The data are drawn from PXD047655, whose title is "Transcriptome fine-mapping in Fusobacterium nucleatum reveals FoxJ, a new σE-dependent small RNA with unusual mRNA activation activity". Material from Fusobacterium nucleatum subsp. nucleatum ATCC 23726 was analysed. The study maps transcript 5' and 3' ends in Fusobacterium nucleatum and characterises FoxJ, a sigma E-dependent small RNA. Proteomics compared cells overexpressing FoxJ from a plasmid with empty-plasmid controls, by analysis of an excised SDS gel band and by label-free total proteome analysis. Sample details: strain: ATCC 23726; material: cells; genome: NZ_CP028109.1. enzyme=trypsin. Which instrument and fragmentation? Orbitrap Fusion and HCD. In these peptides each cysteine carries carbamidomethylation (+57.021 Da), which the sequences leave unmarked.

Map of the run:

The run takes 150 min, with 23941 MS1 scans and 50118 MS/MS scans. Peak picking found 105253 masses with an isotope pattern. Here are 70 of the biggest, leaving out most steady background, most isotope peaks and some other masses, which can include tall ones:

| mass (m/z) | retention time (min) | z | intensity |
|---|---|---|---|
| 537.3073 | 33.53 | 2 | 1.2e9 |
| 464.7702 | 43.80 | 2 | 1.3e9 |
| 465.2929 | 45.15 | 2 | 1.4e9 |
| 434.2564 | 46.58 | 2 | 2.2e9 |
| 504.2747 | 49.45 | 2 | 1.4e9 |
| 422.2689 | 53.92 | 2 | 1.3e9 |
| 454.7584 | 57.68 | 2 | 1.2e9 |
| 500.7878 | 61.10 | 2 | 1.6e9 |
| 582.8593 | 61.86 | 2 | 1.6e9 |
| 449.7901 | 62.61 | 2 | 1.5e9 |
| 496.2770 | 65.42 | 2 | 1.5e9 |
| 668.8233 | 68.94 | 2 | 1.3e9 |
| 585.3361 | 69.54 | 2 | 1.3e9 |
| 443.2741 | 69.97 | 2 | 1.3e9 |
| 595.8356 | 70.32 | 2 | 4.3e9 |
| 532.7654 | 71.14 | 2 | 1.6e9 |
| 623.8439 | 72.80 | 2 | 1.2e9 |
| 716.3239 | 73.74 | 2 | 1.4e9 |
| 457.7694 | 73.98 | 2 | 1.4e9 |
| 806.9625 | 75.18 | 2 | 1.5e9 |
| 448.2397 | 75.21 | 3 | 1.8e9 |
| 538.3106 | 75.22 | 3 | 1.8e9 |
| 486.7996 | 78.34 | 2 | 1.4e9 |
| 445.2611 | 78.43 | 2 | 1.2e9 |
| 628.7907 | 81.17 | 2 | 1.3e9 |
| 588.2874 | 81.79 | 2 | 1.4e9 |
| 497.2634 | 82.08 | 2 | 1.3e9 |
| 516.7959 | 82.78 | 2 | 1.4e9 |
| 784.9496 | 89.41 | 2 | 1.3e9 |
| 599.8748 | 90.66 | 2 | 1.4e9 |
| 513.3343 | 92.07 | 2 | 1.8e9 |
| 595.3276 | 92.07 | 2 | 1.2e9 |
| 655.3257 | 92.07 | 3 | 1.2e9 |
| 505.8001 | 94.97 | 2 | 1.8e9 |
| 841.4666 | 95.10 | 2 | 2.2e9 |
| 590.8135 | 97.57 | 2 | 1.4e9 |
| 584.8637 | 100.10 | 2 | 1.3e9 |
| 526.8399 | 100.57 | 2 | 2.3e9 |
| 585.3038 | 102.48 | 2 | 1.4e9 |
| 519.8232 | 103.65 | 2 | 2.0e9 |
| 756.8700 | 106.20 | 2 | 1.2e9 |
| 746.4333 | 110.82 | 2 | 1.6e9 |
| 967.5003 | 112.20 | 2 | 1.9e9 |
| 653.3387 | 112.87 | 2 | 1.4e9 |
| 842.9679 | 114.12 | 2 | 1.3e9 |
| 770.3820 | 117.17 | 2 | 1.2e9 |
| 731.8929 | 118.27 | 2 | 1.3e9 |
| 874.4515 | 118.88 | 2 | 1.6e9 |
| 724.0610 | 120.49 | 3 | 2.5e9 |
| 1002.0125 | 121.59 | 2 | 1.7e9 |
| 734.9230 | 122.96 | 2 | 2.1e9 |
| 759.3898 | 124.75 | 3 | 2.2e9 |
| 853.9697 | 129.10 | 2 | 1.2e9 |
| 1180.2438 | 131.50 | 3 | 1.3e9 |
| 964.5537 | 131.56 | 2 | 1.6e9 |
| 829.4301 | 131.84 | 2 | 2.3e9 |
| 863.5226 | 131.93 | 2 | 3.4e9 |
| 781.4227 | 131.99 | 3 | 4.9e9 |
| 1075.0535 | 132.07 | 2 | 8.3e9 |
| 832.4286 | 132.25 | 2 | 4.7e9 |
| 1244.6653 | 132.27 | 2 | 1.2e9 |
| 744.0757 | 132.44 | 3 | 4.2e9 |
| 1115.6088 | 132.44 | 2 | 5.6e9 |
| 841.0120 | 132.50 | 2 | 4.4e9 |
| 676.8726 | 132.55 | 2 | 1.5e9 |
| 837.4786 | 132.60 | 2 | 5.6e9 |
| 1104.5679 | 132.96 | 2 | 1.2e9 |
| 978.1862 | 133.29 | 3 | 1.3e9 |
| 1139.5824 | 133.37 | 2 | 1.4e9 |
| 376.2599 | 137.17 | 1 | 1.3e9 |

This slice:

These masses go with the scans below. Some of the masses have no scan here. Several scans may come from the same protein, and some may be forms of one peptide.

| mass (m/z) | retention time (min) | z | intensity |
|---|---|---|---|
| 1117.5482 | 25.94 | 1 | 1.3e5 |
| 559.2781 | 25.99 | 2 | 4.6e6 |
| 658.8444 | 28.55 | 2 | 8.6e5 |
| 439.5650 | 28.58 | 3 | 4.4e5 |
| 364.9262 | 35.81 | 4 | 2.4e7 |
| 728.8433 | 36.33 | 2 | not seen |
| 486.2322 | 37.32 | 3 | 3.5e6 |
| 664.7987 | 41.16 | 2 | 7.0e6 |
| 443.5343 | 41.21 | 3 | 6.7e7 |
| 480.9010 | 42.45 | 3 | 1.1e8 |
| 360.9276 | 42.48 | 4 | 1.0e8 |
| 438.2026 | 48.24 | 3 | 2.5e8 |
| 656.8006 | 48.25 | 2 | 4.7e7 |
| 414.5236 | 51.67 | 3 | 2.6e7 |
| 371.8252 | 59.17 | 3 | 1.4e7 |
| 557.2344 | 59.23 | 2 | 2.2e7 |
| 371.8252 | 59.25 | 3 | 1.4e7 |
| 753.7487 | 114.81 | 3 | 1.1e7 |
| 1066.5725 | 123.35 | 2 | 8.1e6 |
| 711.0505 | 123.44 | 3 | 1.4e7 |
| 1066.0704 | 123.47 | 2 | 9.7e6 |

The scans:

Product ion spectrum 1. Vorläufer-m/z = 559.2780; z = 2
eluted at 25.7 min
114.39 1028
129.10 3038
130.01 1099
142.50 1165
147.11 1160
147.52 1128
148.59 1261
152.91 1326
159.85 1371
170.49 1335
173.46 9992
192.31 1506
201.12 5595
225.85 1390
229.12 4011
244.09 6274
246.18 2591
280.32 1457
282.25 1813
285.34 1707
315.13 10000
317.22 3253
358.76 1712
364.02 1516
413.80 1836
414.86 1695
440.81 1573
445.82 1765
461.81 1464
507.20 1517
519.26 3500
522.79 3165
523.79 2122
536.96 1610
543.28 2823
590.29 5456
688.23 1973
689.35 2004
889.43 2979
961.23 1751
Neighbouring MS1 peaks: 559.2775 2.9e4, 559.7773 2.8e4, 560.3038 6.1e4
Peak assignments: a2 at 201.12; y6 at 590.29; b2 at 229.12; y5 at 519.26; y1-H2O at 129.10; y9 at 889.43; y7 at 689.35; y1 at 147.11
ID: VEEAVASGNNK (0.99)
From: Small ribosomal subunit protein uS19 (rpsS, Q8RIF9)

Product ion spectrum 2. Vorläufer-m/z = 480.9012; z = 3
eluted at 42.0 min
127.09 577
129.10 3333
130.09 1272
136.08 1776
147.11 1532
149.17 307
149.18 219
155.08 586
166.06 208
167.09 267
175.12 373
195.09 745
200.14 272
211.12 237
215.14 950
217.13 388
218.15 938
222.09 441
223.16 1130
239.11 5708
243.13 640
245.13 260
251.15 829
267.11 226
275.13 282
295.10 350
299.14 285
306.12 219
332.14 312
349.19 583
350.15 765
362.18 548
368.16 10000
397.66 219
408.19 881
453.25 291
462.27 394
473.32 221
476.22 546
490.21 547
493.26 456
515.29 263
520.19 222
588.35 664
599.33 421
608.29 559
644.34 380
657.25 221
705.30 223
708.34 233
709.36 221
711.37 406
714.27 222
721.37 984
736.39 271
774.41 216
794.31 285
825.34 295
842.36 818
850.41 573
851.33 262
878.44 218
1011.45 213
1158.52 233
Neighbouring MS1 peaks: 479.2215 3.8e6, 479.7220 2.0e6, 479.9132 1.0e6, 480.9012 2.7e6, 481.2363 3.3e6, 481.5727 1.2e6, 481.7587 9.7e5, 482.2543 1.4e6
Peak assignments: y1-H2O at 129.10; y1 at 147.11; y1-NH3 at 130.09; y2 at 218.15; b7 at 842.36; y3 at 349.19; b8++ at 490.21; y5 at 599.33; y4 at 462.27; b7-NH3 at 825.34; y2-H2O at 200.14; y6 at 736.39; y9 at 1158.52; b6 at 705.30; y8 at 1011.45
ID: KGPFCDHHLMAK (0.99)
From: Small ribosomal subunit protein uS19 (rpsS, Q8RIF9)

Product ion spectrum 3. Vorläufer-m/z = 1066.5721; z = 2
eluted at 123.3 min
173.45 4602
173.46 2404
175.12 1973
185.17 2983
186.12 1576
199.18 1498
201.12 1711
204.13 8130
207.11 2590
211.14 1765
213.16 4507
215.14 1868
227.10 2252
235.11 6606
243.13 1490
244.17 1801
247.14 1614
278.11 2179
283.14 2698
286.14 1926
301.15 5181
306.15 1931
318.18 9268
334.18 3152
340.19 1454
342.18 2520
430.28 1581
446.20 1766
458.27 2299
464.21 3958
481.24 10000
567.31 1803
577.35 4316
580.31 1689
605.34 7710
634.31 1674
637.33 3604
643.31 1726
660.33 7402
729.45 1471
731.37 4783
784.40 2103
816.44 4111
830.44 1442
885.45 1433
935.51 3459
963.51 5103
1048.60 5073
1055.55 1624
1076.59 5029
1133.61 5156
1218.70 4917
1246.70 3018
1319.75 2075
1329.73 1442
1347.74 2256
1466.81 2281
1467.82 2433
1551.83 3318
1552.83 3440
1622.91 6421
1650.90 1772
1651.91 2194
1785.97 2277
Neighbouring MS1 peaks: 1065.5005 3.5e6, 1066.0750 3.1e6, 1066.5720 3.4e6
Peak assignments: y4 at 481.24; y3 at 318.18; y2 at 204.13; b5 at 605.34; a15 at 1622.91; y3-NH3 at 301.15; b10 at 1133.61; b8 at 963.51; a9 at 1048.60; b9 at 1076.59; a11 at 1218.70; a5 at 577.35; b7 at 816.44; y4-NH3 at 464.21; y6 at 637.33; a8 at 935.51; b14 13C at 1552.83; b14 at 1551.83; b11 at 1246.70; b4 at 458.27; b12 at 1347.74; b15 13C at 1651.91; internal-YN at 278.11; y7 at 784.40; a12 at 1319.75; internal-TFG at 306.15; internal-TI at 215.14; b10++ at 567.31; b15 at 1650.90; y5 at 580.31; y10 at 1055.55; a4 at 430.28; y2-H2O at 186.12; b12-H2O at 1329.73; y8 at 885.45
ID: RSTIFPNFIGLTFGVYNGK picked at isotope +1 (0.99)
From: Small ribosomal subunit protein uS19 (rpsS, Q8RIF9)

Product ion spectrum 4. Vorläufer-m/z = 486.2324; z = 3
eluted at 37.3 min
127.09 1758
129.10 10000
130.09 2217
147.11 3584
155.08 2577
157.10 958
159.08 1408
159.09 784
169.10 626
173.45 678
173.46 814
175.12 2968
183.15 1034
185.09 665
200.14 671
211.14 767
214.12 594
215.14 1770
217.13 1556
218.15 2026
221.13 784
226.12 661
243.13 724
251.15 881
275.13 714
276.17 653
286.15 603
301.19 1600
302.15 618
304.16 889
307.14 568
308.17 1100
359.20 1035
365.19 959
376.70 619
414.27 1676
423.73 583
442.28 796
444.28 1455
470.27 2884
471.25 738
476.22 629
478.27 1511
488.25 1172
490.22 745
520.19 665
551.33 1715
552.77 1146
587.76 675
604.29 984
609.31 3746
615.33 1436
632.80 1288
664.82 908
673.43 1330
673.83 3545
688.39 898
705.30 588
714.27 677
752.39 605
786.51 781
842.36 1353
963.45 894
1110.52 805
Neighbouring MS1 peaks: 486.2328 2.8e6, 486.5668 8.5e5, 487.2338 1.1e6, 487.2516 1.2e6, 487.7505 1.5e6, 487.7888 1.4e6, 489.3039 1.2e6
Relative to scan 2, this peptide measures about 15.99 Da heavier. Recurring here: that scan's b6, b7, b8++, y1 and y2. Moved by the same mass: that scan's y3 to 365.19, y4 to 478.27, y5 to 615.33, y6 to 752.39.
Peak assignments: y1-H2O at 129.10; y1 at 147.11; y1-NH3 at 130.09; y2 at 218.15; y5-CH4SO at 551.33; y4-CH4SO at 414.27; y3-CH4SO at 301.19; y4 at 478.27; y5 at 615.33; b7 at 842.36; y5++ at 308.17; y3 at 365.19; y6-CH4SO at 688.39; y8-CH4SO at 963.45; y9-CH4SO at 1110.52; b8++ at 490.22; y9++ at 587.76; y2-H2O at 200.14; internal-PFCD at 520.19; y5-CH4SO++ at 276.17; b2-NH3 at 169.10; y6++ at 376.70; internal-GPF at 302.15; y6 at 752.39; b6 at 705.30
ID: KGPFCDHHLM(ox)AK (0.99)
From: Small ribosomal subunit protein uS19 (rpsS, Q8RIF9)

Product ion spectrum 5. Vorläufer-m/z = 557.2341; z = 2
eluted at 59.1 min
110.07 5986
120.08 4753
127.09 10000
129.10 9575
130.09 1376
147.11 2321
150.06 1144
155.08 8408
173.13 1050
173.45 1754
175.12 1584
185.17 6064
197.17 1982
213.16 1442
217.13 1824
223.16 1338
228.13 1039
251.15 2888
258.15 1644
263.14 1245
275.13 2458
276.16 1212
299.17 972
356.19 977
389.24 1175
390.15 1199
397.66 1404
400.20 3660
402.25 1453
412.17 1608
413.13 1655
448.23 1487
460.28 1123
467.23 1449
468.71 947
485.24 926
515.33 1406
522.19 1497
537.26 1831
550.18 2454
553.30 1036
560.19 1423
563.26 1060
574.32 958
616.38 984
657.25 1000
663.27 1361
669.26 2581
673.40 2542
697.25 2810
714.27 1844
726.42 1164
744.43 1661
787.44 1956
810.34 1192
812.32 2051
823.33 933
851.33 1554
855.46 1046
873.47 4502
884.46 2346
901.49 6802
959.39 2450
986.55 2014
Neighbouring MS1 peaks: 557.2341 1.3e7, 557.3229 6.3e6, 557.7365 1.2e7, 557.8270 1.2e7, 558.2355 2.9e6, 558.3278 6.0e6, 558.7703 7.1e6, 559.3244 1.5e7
Peak assignments: a2 at 127.09; b2 at 155.08; imm(H) at 110.07; imm(F) at 120.08; y3 at 400.20; internal-CDHH at 550.18; y7 at 959.39; y6 at 812.32; b6 at 714.27; y4 at 537.26; internal-CDH at 413.13; b7 at 851.33; internal-FCDH at 560.19; y6-H2O++ at 397.66; y2 at 263.14; internal-DHH at 390.15; y1 at 150.06; internal-PFCDH at 657.25; a7 at 823.33
ID: GPFCDHHLM (0.99)
From: Small ribosomal subunit protein uS19 (rpsS, Q8RIF9)

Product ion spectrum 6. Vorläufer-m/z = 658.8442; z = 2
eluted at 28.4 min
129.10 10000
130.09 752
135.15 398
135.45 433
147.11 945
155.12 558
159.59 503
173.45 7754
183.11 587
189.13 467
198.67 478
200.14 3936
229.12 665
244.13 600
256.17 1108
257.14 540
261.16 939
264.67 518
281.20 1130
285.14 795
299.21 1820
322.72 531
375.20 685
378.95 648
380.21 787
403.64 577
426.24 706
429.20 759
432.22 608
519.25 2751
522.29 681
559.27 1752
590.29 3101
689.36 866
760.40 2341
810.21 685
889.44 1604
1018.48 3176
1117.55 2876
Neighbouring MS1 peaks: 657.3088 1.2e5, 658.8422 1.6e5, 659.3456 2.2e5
Against scan 1, this peptide measures about 199.13 Da heavier. Recurring here: that scan's y1, y5, y6, y7 and y9.
Peak assignments: y1-H2O at 129.10; b2 at 200.14; y10 at 1018.48; y6 at 590.29; y11 at 1117.55; y5 at 519.25; y8 at 760.40; b3 at 299.21; y11++ at 559.27; y9 at 889.44; b3-H2O at 281.20; y1 at 147.11; y2 at 261.16; y7 at 689.36; internal-VEEA at 429.20; y1-NH3 at 130.09; y3 at 375.20; internal-VE at 229.12; y4 at 432.22; y2-NH3 at 244.13; b2-NH3 at 183.11
ID: AKVEEAVASGNNK (0.99)
From: Small ribosomal subunit protein uS19 (rpsS, Q8RIF9)

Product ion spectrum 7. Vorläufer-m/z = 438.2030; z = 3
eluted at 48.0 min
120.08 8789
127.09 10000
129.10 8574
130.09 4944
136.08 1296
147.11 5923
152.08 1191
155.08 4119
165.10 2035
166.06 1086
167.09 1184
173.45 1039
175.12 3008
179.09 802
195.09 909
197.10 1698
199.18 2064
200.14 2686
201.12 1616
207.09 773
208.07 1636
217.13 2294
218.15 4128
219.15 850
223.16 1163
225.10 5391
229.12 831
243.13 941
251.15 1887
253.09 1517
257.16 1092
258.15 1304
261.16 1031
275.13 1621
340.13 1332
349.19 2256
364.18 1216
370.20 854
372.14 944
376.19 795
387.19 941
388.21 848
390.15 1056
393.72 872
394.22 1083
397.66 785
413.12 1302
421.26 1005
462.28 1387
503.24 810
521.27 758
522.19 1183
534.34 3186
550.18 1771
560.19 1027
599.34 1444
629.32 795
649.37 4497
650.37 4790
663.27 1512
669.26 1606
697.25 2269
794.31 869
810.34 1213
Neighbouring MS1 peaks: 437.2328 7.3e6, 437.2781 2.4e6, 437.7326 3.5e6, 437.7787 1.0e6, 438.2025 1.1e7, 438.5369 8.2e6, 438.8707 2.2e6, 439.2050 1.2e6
Relative to scan 2, the neutral mass is about 128.09 Da lighter. The peaks in common include scan 2's y1, y2, y3, y4 and y5.
Peak assignments: a2 at 127.09; imm(F) at 120.08; y1-H2O at 129.10; y1 at 147.11; y1-NH3 at 130.09; y2 at 218.15; b2 at 155.08; y2-H2O at 200.14; y3 at 349.19; internal-CDHH at 550.18; y2-NH3 at 201.12; y5 at 599.34; y4 at 462.28; internal-CDH at 413.12; internal-DHH at 390.15; internal-FCDH at 560.19; internal-PFCDHH at 794.31; internal-HHL at 388.21; internal-DHHL at 503.24
ID: GPFCDHHLMAK (0.99)
From: Small ribosomal subunit protein uS19 (rpsS, Q8RIF9)
Probable second peptide in the scan: SHDIFVR [z=2] - y1 at 175.12; b2 at 225.10; b3 at 340.13; y3 at 421.26; y4 at 534.34; y5 at 649.37

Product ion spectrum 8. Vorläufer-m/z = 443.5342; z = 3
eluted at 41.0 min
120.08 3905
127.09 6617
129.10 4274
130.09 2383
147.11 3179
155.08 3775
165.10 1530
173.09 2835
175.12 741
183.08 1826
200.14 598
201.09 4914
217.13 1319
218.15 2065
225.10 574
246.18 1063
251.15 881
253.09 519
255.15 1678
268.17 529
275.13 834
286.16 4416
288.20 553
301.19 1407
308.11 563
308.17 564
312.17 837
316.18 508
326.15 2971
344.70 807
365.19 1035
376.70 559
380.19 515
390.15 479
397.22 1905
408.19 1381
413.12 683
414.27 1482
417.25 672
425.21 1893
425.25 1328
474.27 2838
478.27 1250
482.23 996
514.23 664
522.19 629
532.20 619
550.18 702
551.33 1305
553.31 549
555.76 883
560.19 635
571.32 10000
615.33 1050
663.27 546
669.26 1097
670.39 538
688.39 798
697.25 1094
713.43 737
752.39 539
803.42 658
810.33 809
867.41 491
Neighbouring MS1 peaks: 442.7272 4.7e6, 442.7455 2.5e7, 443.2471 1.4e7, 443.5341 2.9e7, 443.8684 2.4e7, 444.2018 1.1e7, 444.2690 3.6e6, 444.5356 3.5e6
Against scan 7, this peptide measures about 15.99 Da heavier. The peaks in common include scan 7's b2, y1 and y2. Shifted by that mass: that scan's y3 to 365.19, y4 to 478.27, y5 to 615.33.
Peak assignments: a2 at 127.09; y1-H2O at 129.10; imm(F) at 120.08; b2 at 155.08; y1 at 147.11; y1-NH3 at 130.09; y2 at 218.15; y4-CH4SO at 414.27; y3-CH4SO at 301.19; y5-CH4SO at 551.33; y4 at 478.27; y5 at 615.33; y3 at 365.19; y8-CH4SO++ at 482.23; y6-CH4SO++ at 344.70; y6-CH4SO at 688.39; internal-CDHH at 550.18; internal-CDH at 413.12; y8++ at 514.23; y7-CH4SO at 803.42; internal-FCDH at 560.19; y2-H2O at 200.14; y5++ at 308.17; y6++ at 376.70; y6 at 752.39; y7 at 867.41; internal-DHH at 390.15
ID: GPFCDHHLM(ox)AK (0.99)
From: Small ribosomal subunit protein uS19 (rpsS, Q8RIF9)

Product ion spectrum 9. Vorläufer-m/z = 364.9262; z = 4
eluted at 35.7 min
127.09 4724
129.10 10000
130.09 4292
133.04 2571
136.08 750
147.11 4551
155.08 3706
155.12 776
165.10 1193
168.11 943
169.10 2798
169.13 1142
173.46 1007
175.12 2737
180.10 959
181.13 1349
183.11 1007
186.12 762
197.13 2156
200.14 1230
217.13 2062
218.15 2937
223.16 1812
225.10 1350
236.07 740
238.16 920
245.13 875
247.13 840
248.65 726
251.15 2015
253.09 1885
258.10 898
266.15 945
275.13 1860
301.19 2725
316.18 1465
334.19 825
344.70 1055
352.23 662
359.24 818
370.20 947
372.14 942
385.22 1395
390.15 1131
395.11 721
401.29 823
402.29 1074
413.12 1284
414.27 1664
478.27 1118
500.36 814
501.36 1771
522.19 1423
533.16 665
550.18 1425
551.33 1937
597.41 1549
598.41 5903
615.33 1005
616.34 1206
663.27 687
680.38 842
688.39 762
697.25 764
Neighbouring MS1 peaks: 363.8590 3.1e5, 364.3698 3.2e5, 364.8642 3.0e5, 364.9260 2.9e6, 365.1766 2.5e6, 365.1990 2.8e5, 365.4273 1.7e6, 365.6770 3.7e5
The same neutral mass as scan 4, in a different charge state, but 2 min earlier. Shared peaks include that scan's y1, y2, y4 and y5.
Peak assignments: y1-H2O at 129.10; y1 at 147.11; y1-NH3 at 130.09; y2 at 218.15; b2-NH3 at 169.10; y3-CH4SO at 301.19; imm(C(cam)) at 133.04; y5-CH4SO at 551.33; y4-CH4SO at 414.27; y2-H2O at 200.14; y4 at 478.27; y5 at 615.33; b3-NH3 at 266.15; b2-H2O at 168.11; b2 at 186.12; y6-CH4SO at 688.39
ID: KGPFCDHHLM(ox)AK (0.90)
From: Small ribosomal subunit protein uS19 (rpsS, Q8RIF9)

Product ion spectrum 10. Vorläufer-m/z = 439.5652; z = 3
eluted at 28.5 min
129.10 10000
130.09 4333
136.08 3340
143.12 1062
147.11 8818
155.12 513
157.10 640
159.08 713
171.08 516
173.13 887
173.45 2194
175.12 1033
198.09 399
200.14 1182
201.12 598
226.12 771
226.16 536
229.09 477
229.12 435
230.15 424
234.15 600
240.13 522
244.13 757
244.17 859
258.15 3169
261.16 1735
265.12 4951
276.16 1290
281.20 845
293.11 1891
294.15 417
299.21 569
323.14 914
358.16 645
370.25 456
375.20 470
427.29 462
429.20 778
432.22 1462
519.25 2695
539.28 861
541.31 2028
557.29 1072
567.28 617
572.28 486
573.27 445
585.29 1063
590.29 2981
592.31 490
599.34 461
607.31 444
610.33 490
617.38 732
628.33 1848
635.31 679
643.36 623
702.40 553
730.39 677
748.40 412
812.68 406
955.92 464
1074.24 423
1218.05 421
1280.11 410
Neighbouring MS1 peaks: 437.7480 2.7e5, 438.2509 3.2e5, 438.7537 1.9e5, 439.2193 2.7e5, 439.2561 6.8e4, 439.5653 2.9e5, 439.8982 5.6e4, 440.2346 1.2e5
The same neutral mass as scan 6, in a different charge state and at about the same time. Recurring here: that scan's b2, b3, y1, y2, y3, y4, y5 and y6.
Peak assignments: y1-H2O at 129.10; y1 at 147.11; y1-NH3 at 130.09; internal-VAS at 258.15; y6 at 590.29; y5 at 519.25; b6 at 628.33; y2 at 261.16; y4 at 432.22; b2 at 200.14; b5 at 557.29; b5-H2O at 539.28; b3-H2O at 281.20; internal-VEEA at 429.20; y2-NH3 at 244.13; internal-VEE at 358.16; b3 at 299.21; internal-VAS-H2O at 240.13; b6-H2O at 610.33; y6-H2O at 572.28; y3 at 375.20; y6-NH3 at 573.27
ID: AKVEEAVASGNNK (0.99)
From: Small ribosomal subunit protein uS19 (rpsS, Q8RIF9)

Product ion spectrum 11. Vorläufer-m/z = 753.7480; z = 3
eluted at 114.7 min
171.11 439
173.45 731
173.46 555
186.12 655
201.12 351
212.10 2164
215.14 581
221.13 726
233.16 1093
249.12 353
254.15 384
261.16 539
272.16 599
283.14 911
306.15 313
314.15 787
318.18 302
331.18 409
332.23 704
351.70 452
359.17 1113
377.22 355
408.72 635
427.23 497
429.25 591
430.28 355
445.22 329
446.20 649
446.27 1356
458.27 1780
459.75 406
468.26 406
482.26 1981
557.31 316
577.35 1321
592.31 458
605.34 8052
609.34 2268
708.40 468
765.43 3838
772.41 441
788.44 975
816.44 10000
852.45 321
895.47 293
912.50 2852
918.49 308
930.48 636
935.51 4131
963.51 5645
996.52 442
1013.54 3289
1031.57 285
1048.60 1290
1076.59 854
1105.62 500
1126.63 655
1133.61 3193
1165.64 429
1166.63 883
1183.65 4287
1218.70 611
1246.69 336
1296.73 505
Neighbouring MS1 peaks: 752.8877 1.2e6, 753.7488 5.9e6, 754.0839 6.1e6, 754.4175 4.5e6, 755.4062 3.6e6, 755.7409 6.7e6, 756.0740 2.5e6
Peak assignments: b7 at 816.44; b5 at 605.34; b8 at 963.51; y11 at 1183.65; a8 at 935.51; y7 at 765.43; y9 at 1013.54; b10 at 1133.61; y8 at 912.50; y5 at 609.34; internal-PN at 212.10; b8++ at 482.26; b4 at 458.27; y4 at 446.27; a5 at 577.35; a9 at 1048.60; internal-FPN at 359.17; internal-IF-CO at 233.16; a7 at 788.44; y11-NH3 at 1166.63; b9 at 1076.59; b4-NH3++ at 221.13; y3 at 332.23; internal-GK at 186.12; y10 at 1126.63; b7++ at 408.72; a11 at 1218.70; internal-GLT at 272.16; y4-NH3 at 429.25; internal-TI at 215.14; internal-IF at 261.16; y12 at 1296.73; a10 at 1105.62; y6 at 708.40; y5-NH3 at 592.31; b6++ at 351.70; y9-NH3 at 996.52; internal-IG at 171.11; y11-H2O at 1165.64; internal-GLT-H2O at 254.15; a4 at 430.28; internal-TF at 249.12; b11 at 1246.69; internal-TFG at 306.15; internal-FIG at 318.18; y8-NH3 at 895.47
ID: RSTIFPNFIGLTFGVYNGKK (0.99)
From: Small ribosomal subunit protein uS19 (rpsS, Q8RIF9)

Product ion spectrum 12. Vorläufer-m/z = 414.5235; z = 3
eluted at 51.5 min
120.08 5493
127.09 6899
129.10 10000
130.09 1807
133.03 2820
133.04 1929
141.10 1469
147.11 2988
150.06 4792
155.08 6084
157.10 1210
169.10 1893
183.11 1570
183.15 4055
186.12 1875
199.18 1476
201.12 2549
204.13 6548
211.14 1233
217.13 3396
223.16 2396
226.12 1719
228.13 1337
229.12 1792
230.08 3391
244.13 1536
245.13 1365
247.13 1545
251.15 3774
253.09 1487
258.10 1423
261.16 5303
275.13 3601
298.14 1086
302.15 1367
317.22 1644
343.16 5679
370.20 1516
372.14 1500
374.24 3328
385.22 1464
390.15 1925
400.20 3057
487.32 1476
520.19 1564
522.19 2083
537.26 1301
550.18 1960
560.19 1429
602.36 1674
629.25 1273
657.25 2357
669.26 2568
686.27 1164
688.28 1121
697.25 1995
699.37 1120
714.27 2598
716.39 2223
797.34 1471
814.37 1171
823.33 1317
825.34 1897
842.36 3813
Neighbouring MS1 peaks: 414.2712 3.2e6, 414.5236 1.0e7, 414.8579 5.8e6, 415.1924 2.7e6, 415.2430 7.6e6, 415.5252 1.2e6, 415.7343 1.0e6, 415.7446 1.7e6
Relative to scan 5, this peptide measures about 128.10 Da heavier. The peaks in common include that scan's y1, y3 and y4. Moved by the same mass: that scan's b6 to 842.36 (b7 here).
Peak assignments: imm(F) at 120.08; y1 at 150.06; b7 at 842.36; y3 at 400.20; imm(C(cam)) at 133.04; b7-NH3 at 825.34; b2-NH3 at 169.10; b2 at 186.12; y4 at 537.26; a7 at 814.37; b6-NH3 at 688.28
ID: KGPFCDHHLM (0.70); or something else (0.30)
From: Small ribosomal subunit protein uS19 (rpsS, Q8RIF9), if the peptide is right

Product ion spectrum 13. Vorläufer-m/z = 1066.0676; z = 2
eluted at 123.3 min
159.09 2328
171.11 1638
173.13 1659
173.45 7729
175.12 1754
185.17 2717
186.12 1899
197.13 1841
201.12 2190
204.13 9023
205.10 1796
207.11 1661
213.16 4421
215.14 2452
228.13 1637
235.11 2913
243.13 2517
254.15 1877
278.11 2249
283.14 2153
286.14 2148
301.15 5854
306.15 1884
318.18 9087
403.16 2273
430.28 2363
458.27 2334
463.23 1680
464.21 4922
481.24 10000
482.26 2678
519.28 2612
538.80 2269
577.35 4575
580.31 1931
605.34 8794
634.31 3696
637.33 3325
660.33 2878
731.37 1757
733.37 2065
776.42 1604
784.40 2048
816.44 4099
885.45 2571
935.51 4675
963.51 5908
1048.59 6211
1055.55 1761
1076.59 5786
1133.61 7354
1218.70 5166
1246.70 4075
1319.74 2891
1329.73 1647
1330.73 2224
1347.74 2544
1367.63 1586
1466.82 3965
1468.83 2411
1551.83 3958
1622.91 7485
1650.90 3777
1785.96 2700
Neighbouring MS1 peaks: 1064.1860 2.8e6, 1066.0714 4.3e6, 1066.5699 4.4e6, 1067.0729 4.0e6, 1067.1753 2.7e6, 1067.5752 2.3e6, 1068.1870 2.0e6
Relative to scan 11, this peptide measures about 128.10 Da lighter. The peaks in common include scan 11's b4, b5, b7, b8, b9, b10 and b11. Shifted by that mass: scan 11's y3 to 204.13 (y2 here), y4 to 318.18 (y3 here), y5 to 481.24 (y4 here), y6 to 580.31 (y5 here), y7 to 637.33 (y6 here).
Peak assignments: y4 at 481.24; y3 at 318.18; y2 at 204.13; b5 at 605.34; a15 at 1622.91; b10 at 1133.61; a9 at 1048.59; b8 at 963.51; y3-NH3 at 301.15; b9 at 1076.59; a11 at 1218.70; y4-NH3 at 464.21; a8 at 935.51; a5 at 577.35; b7 at 816.44; b11 at 1246.70; b14 at 1551.83; b15 at 1650.90; y6 at 637.33; a12 at 1319.74; y10-H2O++ at 519.28; y8 at 885.45; b12 at 1347.74; internal-TI at 215.14; a4 at 430.28; b4 at 458.27; b9++ at 538.80; internal-YN at 278.11; b12-H2O 13C at 1330.73; y7 at 784.40; y5 at 580.31; y2-H2O at 186.12; internal-TFG at 306.15; internal-TI-H2O at 197.13; internal-FG at 205.10; y10 at 1055.55; y4-H2O at 463.23; b12-H2O at 1329.73; internal-IG at 171.11; b14++ at 776.42
ID: RSTIFPNFIGLTFGVYNGK (0.99)
From: Small ribosomal subunit protein uS19 (rpsS, Q8RIF9)

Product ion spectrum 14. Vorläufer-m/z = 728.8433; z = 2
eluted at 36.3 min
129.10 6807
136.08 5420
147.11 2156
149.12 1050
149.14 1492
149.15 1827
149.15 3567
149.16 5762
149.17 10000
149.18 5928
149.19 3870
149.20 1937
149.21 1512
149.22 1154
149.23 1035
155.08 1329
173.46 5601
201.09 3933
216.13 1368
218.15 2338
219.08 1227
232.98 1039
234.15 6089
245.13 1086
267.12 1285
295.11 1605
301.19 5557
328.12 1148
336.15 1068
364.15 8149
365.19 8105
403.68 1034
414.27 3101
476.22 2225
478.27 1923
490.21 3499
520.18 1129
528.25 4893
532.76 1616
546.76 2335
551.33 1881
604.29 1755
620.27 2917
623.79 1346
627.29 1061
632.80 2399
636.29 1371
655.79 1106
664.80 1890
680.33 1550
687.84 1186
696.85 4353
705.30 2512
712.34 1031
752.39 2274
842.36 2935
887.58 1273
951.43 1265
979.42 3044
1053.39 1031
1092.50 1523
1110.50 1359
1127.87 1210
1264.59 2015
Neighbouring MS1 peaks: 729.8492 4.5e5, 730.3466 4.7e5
Same neutral mass as scan 4, at another charge. Recurring here: that scan's b6, b7, b8++, y1, y2, y3, y4 and y6.
Peak assignments: y3 at 365.19; y1-H2O at 129.10; y3-CH4SO at 301.19; p-CH4SO++ at 696.85; b8++ at 490.21; y4-CH4SO at 414.27; b8 at 979.42; b7 at 842.36; b10++ at 620.27; b6 at 705.30; y11-CH4SO++ at 632.80; y2 at 218.15; b9++ at 546.76; y6 at 752.39; y1 at 147.11; y11-CH4SO at 1264.59; y4 at 478.27; y11++ at 664.80; y5-CH4SO at 551.33; y10-CH4SO++ at 604.29; b9 at 1092.50; y10++ at 636.29; a8 at 951.43; internal-PFCD at 520.18; b11++ at 655.79; y10-H2O++ at 627.29
ID: KGPFCDHHLM(ox)AK (0.99)
From: Small ribosomal subunit protein uS19 (rpsS, Q8RIF9)

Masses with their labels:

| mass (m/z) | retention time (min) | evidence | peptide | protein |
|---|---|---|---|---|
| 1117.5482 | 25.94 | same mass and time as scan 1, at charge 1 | VEEAVASGNNK | rpsS |
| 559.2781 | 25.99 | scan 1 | VEEAVASGNNK | rpsS |
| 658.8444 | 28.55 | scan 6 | AKVEEAVASGNNK | rpsS |
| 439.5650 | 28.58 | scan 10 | AKVEEAVASGNNK | rpsS |
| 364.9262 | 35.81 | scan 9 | KGPFCDHHLM(ox)AK | rpsS |
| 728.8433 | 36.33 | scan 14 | KGPFCDHHLM(ox)AK | rpsS |
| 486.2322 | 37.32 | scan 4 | KGPFCDHHLM(ox)AK | rpsS |
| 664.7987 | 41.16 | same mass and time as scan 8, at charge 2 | GPFCDHHLM(ox)AK | rpsS |
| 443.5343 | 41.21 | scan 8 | GPFCDHHLM(ox)AK | rpsS |
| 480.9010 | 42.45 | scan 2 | KGPFCDHHLMAK | rpsS |
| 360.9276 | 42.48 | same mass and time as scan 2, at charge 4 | KGPFCDHHLMAK | rpsS |
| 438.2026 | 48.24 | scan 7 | GPFCDHHLMAK | rpsS |
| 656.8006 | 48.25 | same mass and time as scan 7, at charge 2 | GPFCDHHLMAK | rpsS |
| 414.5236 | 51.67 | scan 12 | KGPFCDHHLM (uncertain) | rpsS, if the peptide is right |
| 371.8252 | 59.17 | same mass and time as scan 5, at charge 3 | GPFCDHHLM | rpsS |
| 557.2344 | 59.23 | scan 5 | GPFCDHHLM | rpsS |
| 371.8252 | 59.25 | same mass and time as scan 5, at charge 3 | GPFCDHHLM | rpsS |
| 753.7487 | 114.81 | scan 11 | RSTIFPNFIGLTFGVYNGKK | rpsS |
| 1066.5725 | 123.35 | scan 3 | RSTIFPNFIGLTFGVYNGK picked at isotope +1 | rpsS |
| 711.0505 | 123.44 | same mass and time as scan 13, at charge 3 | RSTIFPNFIGLTFGVYNGK | rpsS |
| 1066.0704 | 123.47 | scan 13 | RSTIFPNFIGLTFGVYNGK | rpsS |

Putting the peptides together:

- Scans 1, 2, 3, 4, 5, 6, 7, 8, 9, 10, 11, 13 and 14: 7 peptides of Small ribosomal subunit protein uS19 (rpsS, Q8RIF9). These scans cover residues 7-29 and 38-57 of its 91 residues. Scan 12 may belong here too.